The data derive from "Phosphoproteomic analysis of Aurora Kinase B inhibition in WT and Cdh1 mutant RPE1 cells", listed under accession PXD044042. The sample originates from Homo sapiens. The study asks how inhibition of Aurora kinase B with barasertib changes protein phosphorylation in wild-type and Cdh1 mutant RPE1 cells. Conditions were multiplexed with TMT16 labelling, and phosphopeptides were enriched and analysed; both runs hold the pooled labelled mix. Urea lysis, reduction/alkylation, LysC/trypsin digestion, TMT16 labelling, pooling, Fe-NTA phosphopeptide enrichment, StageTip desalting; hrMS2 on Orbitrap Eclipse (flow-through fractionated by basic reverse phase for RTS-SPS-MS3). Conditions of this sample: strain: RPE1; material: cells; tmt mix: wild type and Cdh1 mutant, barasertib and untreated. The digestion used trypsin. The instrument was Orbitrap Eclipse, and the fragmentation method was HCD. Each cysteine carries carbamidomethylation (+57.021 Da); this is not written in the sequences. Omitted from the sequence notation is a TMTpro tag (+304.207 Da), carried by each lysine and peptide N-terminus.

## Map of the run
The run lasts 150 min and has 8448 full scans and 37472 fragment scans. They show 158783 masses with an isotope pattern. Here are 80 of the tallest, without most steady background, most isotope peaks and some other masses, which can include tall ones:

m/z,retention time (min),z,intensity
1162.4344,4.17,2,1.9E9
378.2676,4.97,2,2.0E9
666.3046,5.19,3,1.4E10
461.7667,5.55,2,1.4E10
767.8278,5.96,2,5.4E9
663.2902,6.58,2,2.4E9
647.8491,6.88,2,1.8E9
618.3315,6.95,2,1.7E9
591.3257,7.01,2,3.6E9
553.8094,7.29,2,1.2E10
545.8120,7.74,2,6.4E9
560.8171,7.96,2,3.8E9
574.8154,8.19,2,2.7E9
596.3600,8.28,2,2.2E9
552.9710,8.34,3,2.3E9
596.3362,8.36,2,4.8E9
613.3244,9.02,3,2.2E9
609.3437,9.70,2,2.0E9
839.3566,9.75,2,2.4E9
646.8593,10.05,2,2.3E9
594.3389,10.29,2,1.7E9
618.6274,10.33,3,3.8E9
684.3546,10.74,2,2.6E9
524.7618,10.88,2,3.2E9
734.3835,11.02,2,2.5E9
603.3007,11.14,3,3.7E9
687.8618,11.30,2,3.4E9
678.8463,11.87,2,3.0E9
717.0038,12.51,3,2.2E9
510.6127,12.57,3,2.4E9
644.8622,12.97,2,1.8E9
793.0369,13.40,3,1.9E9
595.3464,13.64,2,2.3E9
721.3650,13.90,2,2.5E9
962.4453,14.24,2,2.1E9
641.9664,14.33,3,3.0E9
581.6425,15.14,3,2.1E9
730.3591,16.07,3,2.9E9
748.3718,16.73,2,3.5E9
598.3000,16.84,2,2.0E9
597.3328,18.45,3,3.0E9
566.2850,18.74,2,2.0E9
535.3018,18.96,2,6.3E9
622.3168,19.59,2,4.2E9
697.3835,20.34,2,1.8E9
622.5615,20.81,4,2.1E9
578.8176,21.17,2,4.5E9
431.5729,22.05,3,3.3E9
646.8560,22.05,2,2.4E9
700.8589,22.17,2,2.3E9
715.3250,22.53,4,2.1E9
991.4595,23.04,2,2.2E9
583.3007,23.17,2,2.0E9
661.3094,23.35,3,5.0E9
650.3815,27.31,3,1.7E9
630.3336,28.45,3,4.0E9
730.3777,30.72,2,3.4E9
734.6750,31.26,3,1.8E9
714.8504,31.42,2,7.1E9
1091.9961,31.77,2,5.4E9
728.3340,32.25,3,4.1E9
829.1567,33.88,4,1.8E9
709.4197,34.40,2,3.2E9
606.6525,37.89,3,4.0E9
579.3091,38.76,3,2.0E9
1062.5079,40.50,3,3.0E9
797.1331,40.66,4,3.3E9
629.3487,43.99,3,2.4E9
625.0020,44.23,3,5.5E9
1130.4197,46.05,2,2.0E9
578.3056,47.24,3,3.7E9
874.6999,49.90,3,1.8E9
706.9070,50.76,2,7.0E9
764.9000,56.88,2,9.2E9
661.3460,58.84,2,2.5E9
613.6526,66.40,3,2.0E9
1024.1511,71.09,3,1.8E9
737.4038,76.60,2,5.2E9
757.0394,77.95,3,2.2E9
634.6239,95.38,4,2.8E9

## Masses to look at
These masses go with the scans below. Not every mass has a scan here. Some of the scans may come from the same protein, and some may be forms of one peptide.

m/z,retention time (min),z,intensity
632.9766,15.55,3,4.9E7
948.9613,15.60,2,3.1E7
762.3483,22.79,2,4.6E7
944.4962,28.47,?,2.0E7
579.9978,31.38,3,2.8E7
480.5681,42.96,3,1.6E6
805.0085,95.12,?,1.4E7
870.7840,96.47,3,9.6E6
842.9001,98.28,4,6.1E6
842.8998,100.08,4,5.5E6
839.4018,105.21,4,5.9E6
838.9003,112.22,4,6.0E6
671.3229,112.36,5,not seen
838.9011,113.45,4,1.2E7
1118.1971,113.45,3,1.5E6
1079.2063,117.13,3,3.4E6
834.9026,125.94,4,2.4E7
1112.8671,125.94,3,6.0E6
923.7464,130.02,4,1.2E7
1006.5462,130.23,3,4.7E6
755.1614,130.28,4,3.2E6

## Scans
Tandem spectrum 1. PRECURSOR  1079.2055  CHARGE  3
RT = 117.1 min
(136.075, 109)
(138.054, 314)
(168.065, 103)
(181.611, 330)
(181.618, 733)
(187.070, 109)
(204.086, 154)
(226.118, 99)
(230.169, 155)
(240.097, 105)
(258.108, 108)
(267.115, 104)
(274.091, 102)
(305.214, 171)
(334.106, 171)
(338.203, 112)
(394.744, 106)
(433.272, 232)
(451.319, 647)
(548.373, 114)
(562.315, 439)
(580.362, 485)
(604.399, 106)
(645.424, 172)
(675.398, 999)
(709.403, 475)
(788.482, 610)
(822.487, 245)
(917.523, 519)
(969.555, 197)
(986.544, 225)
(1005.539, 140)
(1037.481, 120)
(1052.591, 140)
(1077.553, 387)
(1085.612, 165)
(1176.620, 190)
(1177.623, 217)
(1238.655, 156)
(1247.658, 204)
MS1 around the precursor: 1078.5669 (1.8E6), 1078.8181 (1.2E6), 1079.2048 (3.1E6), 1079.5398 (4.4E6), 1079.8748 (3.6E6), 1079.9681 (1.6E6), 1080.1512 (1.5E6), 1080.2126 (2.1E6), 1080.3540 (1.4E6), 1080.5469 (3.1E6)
First choice: QELIECVANSDEQLGEM[+15.9949]FLEEK
Estimated confidence: 0.99
Other contenders: none
From: Elongation factor G, mitochondrial (GFM1, Q96RP9)
Identified fragments: 675.40 b3 | 451.32 y1 | 788.48 b4 | 917.52 b5 | 580.36 y2 | 709.40 y3 | 562.32 b2 | 1077.55 b6 | 822.49 y4 | 433.27 b1 | 1177.62 b7 iso1 | 1247.66 b8 | 969.56 y5 | 1176.62 b7 | 334.11 int. GEM[+15.9949] | 305.21 intact tag | 1238.66 y8-CH4SO | 1052.59 y6-CH4SO | 187.07 int. GE | 258.11 int. EQ | 240.10 int. EQ-H2O

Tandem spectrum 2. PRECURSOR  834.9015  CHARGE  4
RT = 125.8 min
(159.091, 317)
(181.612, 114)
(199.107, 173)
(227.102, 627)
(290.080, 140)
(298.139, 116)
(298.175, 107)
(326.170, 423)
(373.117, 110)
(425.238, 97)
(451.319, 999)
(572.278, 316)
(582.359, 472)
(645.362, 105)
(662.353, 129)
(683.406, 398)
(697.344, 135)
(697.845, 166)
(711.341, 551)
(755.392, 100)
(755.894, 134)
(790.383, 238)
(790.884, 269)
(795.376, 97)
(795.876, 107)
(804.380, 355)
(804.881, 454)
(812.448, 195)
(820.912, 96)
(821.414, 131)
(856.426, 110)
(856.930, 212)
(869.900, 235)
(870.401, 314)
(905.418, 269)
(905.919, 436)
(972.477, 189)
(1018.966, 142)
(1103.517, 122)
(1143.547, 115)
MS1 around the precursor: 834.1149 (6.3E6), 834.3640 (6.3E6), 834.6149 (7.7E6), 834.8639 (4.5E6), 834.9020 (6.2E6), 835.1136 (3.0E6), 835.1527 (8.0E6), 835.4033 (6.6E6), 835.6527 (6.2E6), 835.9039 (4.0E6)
First choice: RDSFIGT[+79.9663]PYWMAPEVVMCETMK
Estimated confidence: 0.80
Other contenders: RDS[+79.9663]FIGTPYWMAPEVVMCETMK, 0.10
Too few site-determining ions to place the modification firmly.
From: Serine/threonine-protein kinase 10 (STK10, O94804)
Identified fragments (first sequence): 451.32 y1 | 227.10 int. PE | 711.34 b9^2 | 582.36 y2 | 804.88 b10^2 iso1 | 905.92 b12^2 iso1 | 326.17 int. PEV | 683.41 y3 | 804.38 b10^2 | 159.09 immonium W | 572.28 b7-H2O^2 | 870.40 b11^2 iso1 | 790.88 y11-H2O^2 | 905.42 b12^2 | 869.90 b11^2 | 856.93 b12-H3PO4^2 iso1 | 812.45 y4 | 972.48 y5 | 199.11 int. PE-CO | 290.08 int. CE | 755.89 b10-H3PO4^2 iso1 | 821.41 b11-H3PO4^2 iso1 | 662.35 b9-H3PO4^2 | 1103.52 y6 | 298.14 int. APE | 1143.55 b7-H2O | 856.43 b12-H3PO4^2 | 795.88 b10-H2O^2 iso1 | 645.36 b3-H2O | 755.39 b10-H3PO4^2 | 425.24 int. PEVV | 795.38 b10-H2O^2 | 820.91 b11-H3PO4^2

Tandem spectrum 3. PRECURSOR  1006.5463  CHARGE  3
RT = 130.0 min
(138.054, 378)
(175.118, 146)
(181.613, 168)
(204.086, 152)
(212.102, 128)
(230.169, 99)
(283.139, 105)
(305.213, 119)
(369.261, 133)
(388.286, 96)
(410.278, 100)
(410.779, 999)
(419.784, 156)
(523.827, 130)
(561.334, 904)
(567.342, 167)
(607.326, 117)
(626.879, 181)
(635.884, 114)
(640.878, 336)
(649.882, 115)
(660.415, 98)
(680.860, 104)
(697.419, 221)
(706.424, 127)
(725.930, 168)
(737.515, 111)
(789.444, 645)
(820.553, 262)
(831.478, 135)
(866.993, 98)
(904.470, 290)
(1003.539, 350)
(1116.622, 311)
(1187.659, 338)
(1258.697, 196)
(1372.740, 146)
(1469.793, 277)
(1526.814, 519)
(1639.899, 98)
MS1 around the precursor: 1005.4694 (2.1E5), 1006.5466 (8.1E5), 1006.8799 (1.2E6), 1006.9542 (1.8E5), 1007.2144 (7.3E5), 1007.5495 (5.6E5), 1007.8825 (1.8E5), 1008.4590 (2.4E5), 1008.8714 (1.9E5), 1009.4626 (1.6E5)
First choice: KT[+79.9663]PESFLGPNAALVDLDSLVSR
Estimated confidence: 0.99
Other contenders: none
From: Epsin-1 (EPN1, Q9Y6I3)
Identified fragments: 410.78 b2-H3PO4^2 | 561.33 y5 | 789.44 y7 | 1526.81 y15 | 1003.54 y9 | 1187.66 y11 | 640.88 b6-H3PO4^2 | 1116.62 y10 | 904.47 y8 | 1469.79 y14 | 820.55 b2-H3PO4 | 697.42 b7-H3PO4^2 | 1258.70 y12 | 725.93 b8-H3PO4^2 | 567.34 b5-H3PO4^2 | 1372.74 y13 | 175.12 y1 | 831.48 b10-H3PO4^2 | 369.26 b1^2 | 523.83 b4-H3PO4^2 | 212.10 int. PN | 305.21 intact tag | 607.33 b5-H2O^2 | 737.52 b1 | 283.14 int. PNA | 680.86 b6-H2O^2 | 866.99 b11-H3PO4^2 | 1639.90 y16

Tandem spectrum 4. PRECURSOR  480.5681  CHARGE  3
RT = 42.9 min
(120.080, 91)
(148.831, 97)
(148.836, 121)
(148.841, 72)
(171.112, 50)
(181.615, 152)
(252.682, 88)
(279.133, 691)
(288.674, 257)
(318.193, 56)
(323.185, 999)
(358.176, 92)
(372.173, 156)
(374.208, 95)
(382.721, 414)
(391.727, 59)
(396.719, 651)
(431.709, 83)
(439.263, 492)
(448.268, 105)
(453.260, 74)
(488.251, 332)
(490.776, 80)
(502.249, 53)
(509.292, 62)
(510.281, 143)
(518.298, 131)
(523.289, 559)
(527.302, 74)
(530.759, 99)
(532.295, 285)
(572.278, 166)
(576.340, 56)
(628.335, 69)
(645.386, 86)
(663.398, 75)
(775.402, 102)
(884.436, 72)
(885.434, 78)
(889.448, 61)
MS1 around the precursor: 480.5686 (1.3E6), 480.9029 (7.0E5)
First choice: unknown

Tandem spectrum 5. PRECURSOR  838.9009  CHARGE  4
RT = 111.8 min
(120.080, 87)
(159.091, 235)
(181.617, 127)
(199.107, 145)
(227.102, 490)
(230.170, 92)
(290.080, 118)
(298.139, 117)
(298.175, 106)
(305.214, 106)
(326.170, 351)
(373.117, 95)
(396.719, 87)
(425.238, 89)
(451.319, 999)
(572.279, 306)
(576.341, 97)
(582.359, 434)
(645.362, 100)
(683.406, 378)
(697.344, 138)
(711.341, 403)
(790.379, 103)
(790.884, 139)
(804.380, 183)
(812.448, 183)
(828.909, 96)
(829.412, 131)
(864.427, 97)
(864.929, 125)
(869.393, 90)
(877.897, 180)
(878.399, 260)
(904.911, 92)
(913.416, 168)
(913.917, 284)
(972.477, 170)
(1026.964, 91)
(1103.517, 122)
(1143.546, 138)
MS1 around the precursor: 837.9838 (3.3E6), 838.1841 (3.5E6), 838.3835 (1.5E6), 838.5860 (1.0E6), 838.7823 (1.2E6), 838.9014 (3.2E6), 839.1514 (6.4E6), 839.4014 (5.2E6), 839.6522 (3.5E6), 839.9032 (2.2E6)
First choice: RDS[+79.9663]FIGTPYWM[+15.9949]APEVVMCETMK
Estimated confidence: 0.80
Other contenders: RDSFIGT[+79.9663]PYWM[+15.9949]APEVVMCETMK, 0.20
Too few site-determining ions to place the modification firmly.
From: Serine/threonine-protein kinase 10 (STK10, O94804)
Identified fragments (first sequence): 451.32 y1 | 227.10 int. PE | 582.36 y2 | 711.34 b9^2 | 683.41 y3 | 326.17 int. PEV | 572.28 b7-H2O^2 | 913.92 b12^2 iso1 | 878.40 b11^2 iso1 | 159.09 immonium W | 804.38 b10^2 | 812.45 y4 | 877.90 b11^2 | 972.48 y5 | 913.42 b12^2 | 199.11 int. TP | 790.88 y11-H2O^2 | 1143.55 b7-H2O | 829.41 b11-H3PO4^2 iso1 | 864.93 b12-H3PO4^2 iso1 | 1103.52 y6 | 290.08 int. CE | 298.14 int. APE | 305.21 intact tag | 645.36 b3-H3PO4 | 864.43 b12-H3PO4^2 | 576.34 b2 | 828.91 b11-H3PO4^2 | 904.91 b12-NH3^2 | 425.24 int. PEVV | 396.72 b4-H3PO4^2 | 120.08 immonium F

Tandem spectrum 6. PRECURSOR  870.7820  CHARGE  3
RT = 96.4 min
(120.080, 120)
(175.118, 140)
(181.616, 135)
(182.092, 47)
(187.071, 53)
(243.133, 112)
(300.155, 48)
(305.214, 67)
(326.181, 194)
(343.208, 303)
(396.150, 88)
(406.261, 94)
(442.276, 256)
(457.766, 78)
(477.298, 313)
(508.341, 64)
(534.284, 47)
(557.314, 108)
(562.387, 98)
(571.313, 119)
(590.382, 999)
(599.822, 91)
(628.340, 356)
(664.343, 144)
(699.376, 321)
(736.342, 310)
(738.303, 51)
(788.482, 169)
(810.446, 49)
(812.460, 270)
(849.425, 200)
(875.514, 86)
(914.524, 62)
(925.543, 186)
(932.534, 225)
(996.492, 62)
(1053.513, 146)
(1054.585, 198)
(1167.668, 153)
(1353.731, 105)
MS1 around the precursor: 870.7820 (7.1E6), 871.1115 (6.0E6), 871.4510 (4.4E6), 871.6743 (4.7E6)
First choice: TALPTSGSS[+79.9663]AGELELLAGEVPAR
Estimated confidence: 0.55
Other contenders: TALPTSGS[+79.9663]SAGELELLAGEVPAR, 0.40
Too few site-determining ions to place the modification firmly.
From: Epsin-1 (EPN1, Q9Y6I3)
Identified fragments (first sequence): 590.38 b3 | 628.34 y6 | 699.38 y7 | 477.30 b2 | 343.21 y3 | 812.46 y8 | 442.28 y4 | 932.53 b7 | 1054.59 y10 | 326.18 y3-NH3 | 925.54 y9 | 788.48 b5 | 1167.67 y11 | 175.12 y1 | 571.31 y5 | 243.13 int. EL | 1353.73 y13 | 562.39 a3 | 406.26 b1 | 875.51 b6 | 305.21 intact tag | 914.52 b7-H2O | 187.07 int. GE | 300.16 int. GEL

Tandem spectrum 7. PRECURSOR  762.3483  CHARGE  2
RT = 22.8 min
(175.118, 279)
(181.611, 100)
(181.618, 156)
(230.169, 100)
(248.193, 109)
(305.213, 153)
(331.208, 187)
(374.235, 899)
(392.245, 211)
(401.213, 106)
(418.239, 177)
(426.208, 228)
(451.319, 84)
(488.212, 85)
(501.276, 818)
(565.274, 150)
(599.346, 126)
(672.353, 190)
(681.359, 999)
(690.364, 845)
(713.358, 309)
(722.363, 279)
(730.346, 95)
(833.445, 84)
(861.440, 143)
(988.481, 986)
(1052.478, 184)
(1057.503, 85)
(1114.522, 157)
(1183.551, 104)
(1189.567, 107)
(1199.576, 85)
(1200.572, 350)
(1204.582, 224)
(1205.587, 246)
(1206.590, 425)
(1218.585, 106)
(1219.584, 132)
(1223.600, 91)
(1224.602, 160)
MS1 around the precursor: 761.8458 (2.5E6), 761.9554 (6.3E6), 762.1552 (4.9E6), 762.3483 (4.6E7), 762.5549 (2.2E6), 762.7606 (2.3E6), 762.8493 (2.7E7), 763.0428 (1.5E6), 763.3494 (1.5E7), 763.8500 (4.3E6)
First choice: S[+79.9663]PGAFDM[+15.9949]SGVR
Estimated confidence: 0.99
Other contenders: none
From: Epsin-1 (EPN1, Q9Y6I3)
Identified fragments: 988.48 y10-CH4SO | 501.28 y5-CH4SO | 713.36 parent-H3PO4^2 | 175.12 y1 | 331.21 y3 | 1052.48 y10 | 418.24 y4 | 305.21 intact tag | 565.27 y5 | 861.44 b6-H3PO4 | 599.35 b4-H3PO4 | 401.21 y4-NH3 | 730.35 parent-CH4SO^2

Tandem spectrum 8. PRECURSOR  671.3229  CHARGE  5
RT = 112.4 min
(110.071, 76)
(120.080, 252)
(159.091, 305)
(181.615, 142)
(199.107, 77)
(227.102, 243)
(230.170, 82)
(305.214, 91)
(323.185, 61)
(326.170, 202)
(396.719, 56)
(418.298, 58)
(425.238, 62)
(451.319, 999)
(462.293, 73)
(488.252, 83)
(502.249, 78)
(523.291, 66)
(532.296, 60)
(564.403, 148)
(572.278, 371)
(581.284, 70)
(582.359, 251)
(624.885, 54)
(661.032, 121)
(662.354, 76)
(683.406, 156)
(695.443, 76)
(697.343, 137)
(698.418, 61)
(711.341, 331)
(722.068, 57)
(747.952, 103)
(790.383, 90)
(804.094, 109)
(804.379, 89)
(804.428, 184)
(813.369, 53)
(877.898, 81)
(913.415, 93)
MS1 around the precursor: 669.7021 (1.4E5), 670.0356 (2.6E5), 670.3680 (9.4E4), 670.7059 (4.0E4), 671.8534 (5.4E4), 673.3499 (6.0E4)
First choice: RDS[+79.9663]FIGTPYWM[+15.9949]APEVVMCETMK
Estimated confidence: 0.90
Other contenders: RDS[+79.9663]FIGTPYWMAPEVVM[+15.9949]CETMK, 0.05
Too few site-determining ions to place the modification firmly.
From: Serine/threonine-protein kinase 10 (STK10, O94804)
Identified fragments (first sequence): 451.32 y1 | 572.28 b7-H2O^2 | 711.34 b9^2 | 159.09 immonium W | 120.08 immonium F | 582.36 y2 | 227.10 int. PE | 326.17 int. PEV | 683.41 y3 | 913.42 b12^2 | 305.21 intact tag | 804.38 b10^2 | 877.90 b11^2 | 502.25 b5^2 | 199.11 int. TP | 662.35 b9-H3PO4^2 | 581.28 b7^2 | 425.24 int. PEVV | 323.19 b3-H3PO4^2 | 532.30 b7-H3PO4^2 | 396.72 b4-H3PO4^2

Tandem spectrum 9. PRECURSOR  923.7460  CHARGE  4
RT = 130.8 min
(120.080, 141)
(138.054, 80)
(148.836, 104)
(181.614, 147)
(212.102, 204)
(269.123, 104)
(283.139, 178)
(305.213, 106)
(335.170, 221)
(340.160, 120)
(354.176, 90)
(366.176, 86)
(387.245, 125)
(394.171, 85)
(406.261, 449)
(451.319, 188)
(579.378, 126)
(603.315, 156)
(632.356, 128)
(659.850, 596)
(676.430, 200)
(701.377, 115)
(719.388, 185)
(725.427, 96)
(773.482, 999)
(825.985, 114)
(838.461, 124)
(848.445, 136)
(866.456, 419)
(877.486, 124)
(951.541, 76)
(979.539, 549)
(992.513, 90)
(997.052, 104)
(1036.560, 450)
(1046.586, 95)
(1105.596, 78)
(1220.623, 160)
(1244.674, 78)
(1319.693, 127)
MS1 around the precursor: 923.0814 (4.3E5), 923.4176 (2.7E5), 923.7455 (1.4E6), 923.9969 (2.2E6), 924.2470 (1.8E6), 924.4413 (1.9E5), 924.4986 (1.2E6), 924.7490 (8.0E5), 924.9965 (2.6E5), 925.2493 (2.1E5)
First choice: TPESFLGPNAALVDLDSLVSRPGPT[+79.9663]PPGAK
Estimated confidence: 0.80
Other contenders: TPESFLGPNAALVDLDSLVS[+79.9663]RPGPTPPGAK, 0.10
Too few site-determining ions to place the modification firmly.
From: Epsin-1 (EPN1, Q9Y6I3)
Identified fragments (first sequence): 773.48 y5 | 979.54 b6 | 1036.56 b7 | 406.26 b1 | 866.46 b5 | 212.10 int. PN | 676.43 y4 | 451.32 y1 | 719.39 b4 | 283.14 int. PNA | 603.32 y9^2 | 120.08 immonium F | 848.45 b5-H2O | 632.36 b3 | 1319.69 y23-H2O^2 | 579.38 y3 | 387.25 y5^2 | 838.46 a5 | 340.16 int. GPNA | 701.38 b4-H2O | 305.21 intact tag | 269.12 int. GPN | 997.05 y17-H3PO4^2 | 725.43 y12-H3PO4^2 | 1046.59 y18-H3PO4^2 | 354.18 int. PNAA | 951.54 a6

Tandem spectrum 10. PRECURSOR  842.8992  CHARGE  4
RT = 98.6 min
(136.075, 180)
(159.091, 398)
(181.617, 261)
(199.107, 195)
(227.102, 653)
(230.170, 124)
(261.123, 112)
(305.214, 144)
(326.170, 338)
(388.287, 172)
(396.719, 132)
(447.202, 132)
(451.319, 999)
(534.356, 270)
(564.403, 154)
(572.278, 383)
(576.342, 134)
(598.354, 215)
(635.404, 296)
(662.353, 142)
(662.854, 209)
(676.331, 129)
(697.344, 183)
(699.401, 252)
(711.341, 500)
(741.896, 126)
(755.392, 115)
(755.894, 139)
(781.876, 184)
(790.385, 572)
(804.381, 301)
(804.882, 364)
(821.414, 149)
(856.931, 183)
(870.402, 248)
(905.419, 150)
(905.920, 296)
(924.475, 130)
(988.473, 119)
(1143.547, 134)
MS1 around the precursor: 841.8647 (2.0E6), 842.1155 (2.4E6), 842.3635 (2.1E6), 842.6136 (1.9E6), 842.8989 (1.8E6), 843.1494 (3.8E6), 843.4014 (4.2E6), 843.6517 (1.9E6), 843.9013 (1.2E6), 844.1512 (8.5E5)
Compared with scan 8, the neutral mass is about 15.99 Da heavier. Recurring here: that scan's b9^2, b10^2 and y1. Moved by the same mass: scan 8's y2 to 598.35, y3 to 699.40.
First choice: RDS[+79.9663]FIGTPYWMAPEVVM[+15.9949]CETM[+15.9949]K
Estimated confidence: 0.55
Other contenders: RDSFIGT[+79.9663]PYWMAPEVVM[+15.9949]CETM[+15.9949]K, 0.35
Too few site-determining ions to place the modification firmly.
From: Serine/threonine-protein kinase 10 (STK10, O94804)
Identified fragments (first sequence): 451.32 y1 | 227.10 int. PE | 711.34 b9^2 | 159.09 immonium W | 572.28 b7-H2O^2 | 804.88 b10^2 iso1 | 326.17 int. PEV | 804.38 b10^2 | 635.40 y3-CH4SO | 905.92 b12^2 iso1 | 534.36 y2-CH4SO | 699.40 y3 | 598.35 y2 | 662.85 b9-H3PO4^2 iso1 | 199.11 int. TP | 136.08 immonium Y | 905.42 b12^2 | 305.21 intact tag | 662.35 b9-H3PO4^2 | 755.89 b10-H3PO4^2 iso1 | 576.34 b2 | 1143.55 b7-H2O | 396.72 b4-H3PO4^2 | 447.20 int. PYW | 924.48 y5-CH4SO | 988.47 y5 | 755.39 b10-H3PO4^2 | 261.12 int. PY

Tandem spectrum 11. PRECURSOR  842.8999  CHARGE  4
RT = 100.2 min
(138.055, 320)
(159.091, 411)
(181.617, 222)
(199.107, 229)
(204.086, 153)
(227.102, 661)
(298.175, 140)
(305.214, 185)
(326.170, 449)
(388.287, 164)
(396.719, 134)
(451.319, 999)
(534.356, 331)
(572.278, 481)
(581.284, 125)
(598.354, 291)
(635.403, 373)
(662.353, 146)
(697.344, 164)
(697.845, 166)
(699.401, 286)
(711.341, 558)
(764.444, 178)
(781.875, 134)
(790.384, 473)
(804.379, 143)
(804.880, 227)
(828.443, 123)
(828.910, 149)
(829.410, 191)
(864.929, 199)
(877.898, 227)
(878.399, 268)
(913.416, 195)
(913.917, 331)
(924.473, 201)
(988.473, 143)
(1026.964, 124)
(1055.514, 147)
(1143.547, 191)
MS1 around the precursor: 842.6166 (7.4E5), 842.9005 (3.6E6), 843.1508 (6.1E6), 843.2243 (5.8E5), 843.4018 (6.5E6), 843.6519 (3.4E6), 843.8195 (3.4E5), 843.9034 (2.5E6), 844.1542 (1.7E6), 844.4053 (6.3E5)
Against scan 8, the neutral mass is about 15.99 Da heavier. The peaks in common include that scan's b7^2, b9^2, b10^2, b11^2, b12^2 and y1. Moved by the same mass: that scan's y2 to 598.35, y3 to 699.40.
First choice: RDS[+79.9663]FIGTPYWM[+15.9949]APEVVMCETM[+15.9949]K
Estimated confidence: 0.75
Other contenders: RDSFIGT[+79.9663]PYWM[+15.9949]APEVVMCETM[+15.9949]K, 0.25
Too few site-determining ions to place the modification firmly.
From: Serine/threonine-protein kinase 10 (STK10, O94804)
Identified fragments (first sequence): 451.32 y1 | 227.10 int. PE | 711.34 b9^2 | 572.28 b7-H2O^2 | 326.17 int. PEV | 159.09 immonium W | 635.40 y3-CH4SO | 534.36 y2-CH4SO | 913.92 b12^2 iso1 | 598.35 y2 | 699.40 y3 | 878.40 b11^2 iso1 | 199.11 int. TP | 804.88 b10^2 iso1 | 877.90 b11^2 | 924.47 y5-CH4SO | 913.42 b12^2 | 1143.55 b7-H2O | 829.41 b11-H3PO4^2 iso1 | 305.21 intact tag | 764.44 y4-CH4SO | 828.91 b11-H3PO4^2 | 1055.51 y6-CH4SO | 662.35 b9-H3PO4^2 | 988.47 y5 | 804.38 b10^2 | 396.72 b4-H3PO4^2 | 581.28 b7^2 | 828.44 y4

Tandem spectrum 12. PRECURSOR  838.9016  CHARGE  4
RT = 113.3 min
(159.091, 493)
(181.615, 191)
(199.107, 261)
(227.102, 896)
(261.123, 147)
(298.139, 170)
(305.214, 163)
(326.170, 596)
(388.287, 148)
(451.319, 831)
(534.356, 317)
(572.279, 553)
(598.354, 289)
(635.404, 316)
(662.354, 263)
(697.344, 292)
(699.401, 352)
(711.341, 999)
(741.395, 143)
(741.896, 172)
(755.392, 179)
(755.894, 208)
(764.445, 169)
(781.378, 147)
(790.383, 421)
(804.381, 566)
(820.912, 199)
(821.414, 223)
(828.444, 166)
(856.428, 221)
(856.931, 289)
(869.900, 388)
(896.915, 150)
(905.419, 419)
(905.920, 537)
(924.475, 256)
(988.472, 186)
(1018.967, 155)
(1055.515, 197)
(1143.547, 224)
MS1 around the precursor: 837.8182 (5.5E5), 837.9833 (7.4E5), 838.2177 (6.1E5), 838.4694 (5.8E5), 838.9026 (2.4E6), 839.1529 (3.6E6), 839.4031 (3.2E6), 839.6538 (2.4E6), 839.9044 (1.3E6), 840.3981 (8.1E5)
Same neutral mass as scan 8, in a different charge state. A modification may sit on another residue here, which would move the fragments between the two sites. The peaks in common include that scan's b9^2, b10^2 and y1.
First choice: RDSFIGT[+79.9663]PYWMAPEVVMCETM[+15.9949]K
Estimated confidence: 0.80
Other contenders: RDS[+79.9663]FIGTPYWMAPEVVMCETM[+15.9949]K, 0.10
Too few site-determining ions to place the modification firmly.
From: Serine/threonine-protein kinase 10 (STK10, O94804)
Identified fragments (first sequence): 711.34 b9^2 | 227.10 int. PE | 451.32 y1 | 326.17 int. PEV | 804.38 b10^2 | 572.28 b7-H2O^2 | 905.92 b12^2 iso1 | 159.09 immonium W | 905.42 b12^2 | 869.90 b11^2 | 699.40 y3 | 534.36 y2-CH4SO | 635.40 y3-CH4SO | 598.35 y2 | 856.93 b12-H3PO4^2 iso1 | 662.35 b9-H3PO4^2 | 199.11 int. PE-CO | 924.48 y5-CH4SO | 1143.55 b7-H2O | 821.41 b11-H3PO4^2 iso1 | 856.43 b12-H3PO4^2 | 755.89 b10-H3PO4^2 iso1 | 820.91 b11-H3PO4^2 | 1055.52 y6-CH4SO | 988.47 y5 | 755.39 b10-H3PO4^2 | 298.14 int. APE | 764.45 y4-CH4SO | 828.44 y4 | 305.21 intact tag | 896.92 b12-NH3^2 | 261.12 int. PY

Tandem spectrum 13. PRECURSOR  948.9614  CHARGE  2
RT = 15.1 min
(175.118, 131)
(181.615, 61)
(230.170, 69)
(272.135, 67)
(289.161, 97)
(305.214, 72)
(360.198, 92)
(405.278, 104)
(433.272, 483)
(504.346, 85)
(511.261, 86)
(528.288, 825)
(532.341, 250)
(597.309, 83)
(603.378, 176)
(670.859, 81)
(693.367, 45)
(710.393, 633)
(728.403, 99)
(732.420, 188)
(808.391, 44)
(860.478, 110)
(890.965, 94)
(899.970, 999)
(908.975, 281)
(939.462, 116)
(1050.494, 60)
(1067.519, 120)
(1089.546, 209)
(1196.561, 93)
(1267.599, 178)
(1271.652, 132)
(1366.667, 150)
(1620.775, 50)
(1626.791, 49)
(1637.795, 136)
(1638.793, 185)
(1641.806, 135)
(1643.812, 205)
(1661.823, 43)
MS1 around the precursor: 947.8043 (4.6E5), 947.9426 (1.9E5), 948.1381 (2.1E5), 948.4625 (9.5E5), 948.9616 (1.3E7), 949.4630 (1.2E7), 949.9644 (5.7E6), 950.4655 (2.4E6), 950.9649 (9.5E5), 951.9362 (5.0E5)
First choice: QVAEQGGDLS[+79.9663]PAANR
Estimated confidence: 0.99
Other contenders: none
From: Serine/threonine-protein kinase 10 (STK10, O94804)
Identified fragments: 899.97 parent-H3PO4^2 | 528.29 y5 | 710.39 y7-H3PO4 | 433.27 b1 | 532.34 b2 | 1089.55 b8 | 732.42 b4 | 1267.60 y13-H3PO4 | 603.38 b3 | 1366.67 y14-H3PO4 | 1271.65 b10-H3PO4 | 175.12 y1 | 1067.52 y11-H3PO4 | 939.46 y10-H3PO4 | 860.48 b5 | 405.28 a1 | 289.16 y2 | 1196.56 y12-H3PO4 | 360.20 y3 | 511.26 y5-NH3 | 504.35 a2 | 597.31 y6-H3PO4 | 305.21 intact tag | 272.14 y2-NH3

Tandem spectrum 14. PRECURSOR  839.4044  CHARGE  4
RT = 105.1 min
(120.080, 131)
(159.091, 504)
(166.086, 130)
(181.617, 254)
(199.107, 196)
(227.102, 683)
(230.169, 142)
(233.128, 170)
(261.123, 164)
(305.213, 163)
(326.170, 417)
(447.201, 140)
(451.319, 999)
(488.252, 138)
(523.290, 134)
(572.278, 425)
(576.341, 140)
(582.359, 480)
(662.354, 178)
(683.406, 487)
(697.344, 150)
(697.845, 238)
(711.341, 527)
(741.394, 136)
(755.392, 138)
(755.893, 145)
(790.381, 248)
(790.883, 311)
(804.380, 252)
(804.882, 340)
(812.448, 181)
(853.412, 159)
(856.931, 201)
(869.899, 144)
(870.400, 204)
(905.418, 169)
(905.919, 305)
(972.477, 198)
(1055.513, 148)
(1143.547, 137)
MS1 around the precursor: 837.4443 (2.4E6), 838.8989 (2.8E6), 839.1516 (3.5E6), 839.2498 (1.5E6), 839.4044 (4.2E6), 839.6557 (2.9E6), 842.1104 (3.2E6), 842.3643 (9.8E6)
First choice: RDSFIGT[+79.9663]PYWMAPEVVM[+15.9949]CETMK as its M+2 isotope
Estimated confidence: 0.80
Other contenders: RDS[+79.9663]FIGTPYWMAPEVVM[+15.9949]CETMK as its M+2 isotope, 0.10
Too few site-determining ions to place the modification firmly.
From: Serine/threonine-protein kinase 10 (STK10, O94804)
Identified fragments (first sequence): 451.32 y1 | 227.10 int. PE | 711.34 b9^2 | 159.09 immonium W | 683.41 y3 | 582.36 y2 | 572.28 b7-H2O^2 | 326.17 int. PEV | 804.88 b10^2 iso1 | 905.92 b12^2 iso1 | 804.38 b10^2 | 870.40 b11^2 iso1 | 972.48 y5 | 199.11 int. PE-CO | 812.45 y4 | 662.35 b9-H3PO4^2 | 233.13 int. PY-CO | 905.42 b12^2 | 261.12 int. PY | 305.21 intact tag | 1055.51 y6-CH4SO | 755.89 b10-H3PO4^2 iso1 | 869.90 b11^2 | 447.20 int. PYW | 576.34 b2 | 755.39 b10-H3PO4^2 | 1143.55 b7-H2O | 120.08 immonium F

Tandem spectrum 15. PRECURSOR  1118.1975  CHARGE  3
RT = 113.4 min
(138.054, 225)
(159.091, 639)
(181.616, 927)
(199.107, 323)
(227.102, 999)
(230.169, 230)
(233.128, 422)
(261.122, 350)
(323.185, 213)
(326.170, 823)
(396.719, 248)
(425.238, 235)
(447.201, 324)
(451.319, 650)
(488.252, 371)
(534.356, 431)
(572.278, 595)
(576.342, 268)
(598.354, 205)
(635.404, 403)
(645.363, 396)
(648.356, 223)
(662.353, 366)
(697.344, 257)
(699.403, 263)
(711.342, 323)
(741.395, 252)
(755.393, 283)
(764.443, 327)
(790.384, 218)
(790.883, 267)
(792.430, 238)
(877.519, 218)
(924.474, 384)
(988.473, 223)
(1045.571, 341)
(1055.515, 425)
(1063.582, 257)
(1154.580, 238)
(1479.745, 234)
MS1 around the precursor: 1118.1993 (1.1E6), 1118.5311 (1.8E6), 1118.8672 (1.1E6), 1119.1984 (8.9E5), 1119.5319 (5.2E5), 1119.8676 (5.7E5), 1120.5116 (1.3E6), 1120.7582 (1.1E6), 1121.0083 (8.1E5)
First choice: RDS[+79.9663]FIGTPYWMAPEVVMCETM[+15.9949]K
Estimated confidence: 0.85
Other contenders: none
From: Serine/threonine-protein kinase 10 (STK10, O94804)
Identified fragments: 326.17 int. PEV | 451.32 y1 | 159.09 immonium W | 572.28 b7-H2O^2 | 534.36 y2-CH4SO | 1055.52 y6-CH4SO | 635.40 y3-CH4SO | 645.36 b3-H3PO4 | 924.47 y5-CH4SO | 662.35 b9-H3PO4^2 | 764.44 y4-CH4SO | 447.20 int. PYW | 711.34 b9^2 | 755.39 b10-H3PO4^2 | 576.34 b2 | 699.40 y3 | 1063.58 b7-H3PO4 | 396.72 b4-H3PO4^2 | 792.43 b4-H3PO4 | 1154.58 y7-CH4SO | 425.24 int. PEVV | 1479.75 y10-CH4SO | 988.47 y5 | 323.19 b3-H3PO4^2 | 598.35 y2

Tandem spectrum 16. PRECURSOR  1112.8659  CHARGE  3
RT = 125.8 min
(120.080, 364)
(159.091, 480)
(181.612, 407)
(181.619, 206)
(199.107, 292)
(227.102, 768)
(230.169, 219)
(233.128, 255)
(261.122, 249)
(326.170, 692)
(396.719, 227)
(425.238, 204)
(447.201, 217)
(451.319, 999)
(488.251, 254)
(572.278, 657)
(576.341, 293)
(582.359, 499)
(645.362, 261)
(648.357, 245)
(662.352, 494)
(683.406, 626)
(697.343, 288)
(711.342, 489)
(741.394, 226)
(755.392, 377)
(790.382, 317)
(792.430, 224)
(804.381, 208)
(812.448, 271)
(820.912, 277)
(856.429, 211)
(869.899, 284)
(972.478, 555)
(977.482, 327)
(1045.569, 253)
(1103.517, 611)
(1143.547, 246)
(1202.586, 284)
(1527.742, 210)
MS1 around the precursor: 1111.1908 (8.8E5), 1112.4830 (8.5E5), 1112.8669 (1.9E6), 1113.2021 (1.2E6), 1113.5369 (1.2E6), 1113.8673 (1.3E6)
Compared with scan 15, the neutral mass is about 15.99 Da lighter. Shared peaks include scan 15's b2, b9^2 and y1. Shifted by that mass: scan 15's y2 to 582.36, y3 to 683.41, y5 to 972.48.
First choice: RDS[+79.9663]FIGTPYWMAPEVVMCETMK
Estimated confidence: 0.85
Other contenders: RDSFIGT[+79.9663]PYWMAPEVVMCETMK, 0.10
Too few site-determining ions to place the modification firmly.
From: Serine/threonine-protein kinase 10 (STK10, O94804)
Identified fragments (first sequence): 451.32 y1 | 227.10 int. PE | 326.17 int. PEV | 572.28 b7-H2O^2 | 683.41 y3 | 1103.52 y6 | 972.48 y5 | 582.36 y2 | 662.35 b9-H3PO4^2 | 711.34 b9^2 | 159.09 immonium W | 755.39 b10-H3PO4^2 | 120.08 immonium F | 576.34 b2 | 199.11 int. TP | 869.90 b11^2 | 1202.59 y7 | 820.91 b11-H3PO4^2 | 812.45 y4 | 645.36 b3-H3PO4 | 233.13 int. PY-CO | 261.12 int. PY | 1143.55 b7-H2O | 396.72 b4-H3PO4^2 | 792.43 b4-H3PO4 | 447.20 int. PYW | 856.43 b12-H3PO4^2 | 1527.74 y10 | 804.38 b10^2 | 425.24 int. PEVV

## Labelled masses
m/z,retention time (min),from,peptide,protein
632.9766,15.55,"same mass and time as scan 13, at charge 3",QVAEQGGDLS[+79.9663]PAANR,STK10
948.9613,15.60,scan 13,QVAEQGGDLS[+79.9663]PAANR,STK10
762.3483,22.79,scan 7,S[+79.9663]PGAFDM[+15.9949]SGVR,EPN1
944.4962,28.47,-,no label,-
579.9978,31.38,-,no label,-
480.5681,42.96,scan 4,no label,-
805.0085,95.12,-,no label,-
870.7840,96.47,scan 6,TALPTSGSS[+79.9663]AGELELLAGEVPAR (site uncertain),EPN1
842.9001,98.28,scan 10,RDS[+79.9663]FIGTPYWMAPEVVM[+15.9949]CETM[+15.9949]K (site uncertain),STK10
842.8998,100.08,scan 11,RDS[+79.9663]FIGTPYWM[+15.9949]APEVVMCETM[+15.9949]K (site uncertain),STK10
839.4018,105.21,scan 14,RDSFIGT[+79.9663]PYWMAPEVVM[+15.9949]CETMK as its M+2 isotope (site uncertain),STK10
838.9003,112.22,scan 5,RDS[+79.9663]FIGTPYWM[+15.9949]APEVVMCETMK (site uncertain),STK10
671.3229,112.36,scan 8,RDS[+79.9663]FIGTPYWM[+15.9949]APEVVMCETMK (site uncertain),STK10
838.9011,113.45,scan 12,RDSFIGT[+79.9663]PYWMAPEVVMCETM[+15.9949]K (site uncertain),STK10
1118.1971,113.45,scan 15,RDS[+79.9663]FIGTPYWMAPEVVMCETM[+15.9949]K,STK10
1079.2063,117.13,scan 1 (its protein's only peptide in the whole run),QELIECVANSDEQLGEM[+15.9949]FLEEK,GFM1 (rests on one peptide)
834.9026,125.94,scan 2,RDSFIGT[+79.9663]PYWMAPEVVMCETMK (site uncertain),STK10
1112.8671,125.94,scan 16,RDS[+79.9663]FIGTPYWMAPEVVMCETMK (site uncertain),STK10
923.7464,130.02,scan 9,TPESFLGPNAALVDLDSLVSRPGPT[+79.9663]PPGAK (site uncertain),EPN1
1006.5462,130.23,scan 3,KT[+79.9663]PESFLGPNAALVDLDSLVSR,EPN1
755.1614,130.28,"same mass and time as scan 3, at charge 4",KT[+79.9663]PESFLGPNAALVDLDSLVSR,EPN1

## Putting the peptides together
- Scans 2, 5, 8, 10, 11, 12, 13, 14, 15 and 16: 2 peptides of Serine/threonine-protein kinase 10 (STK10, O94804). These scans cover residues 189-210 and 429-443 of its 968 residues.
- Scans 3, 6, 7 and 9: 4 peptides of Epsin-1 (EPN1, Q9Y6I3). These scans cover residues 412-445 and 469-499 of its 576 residues.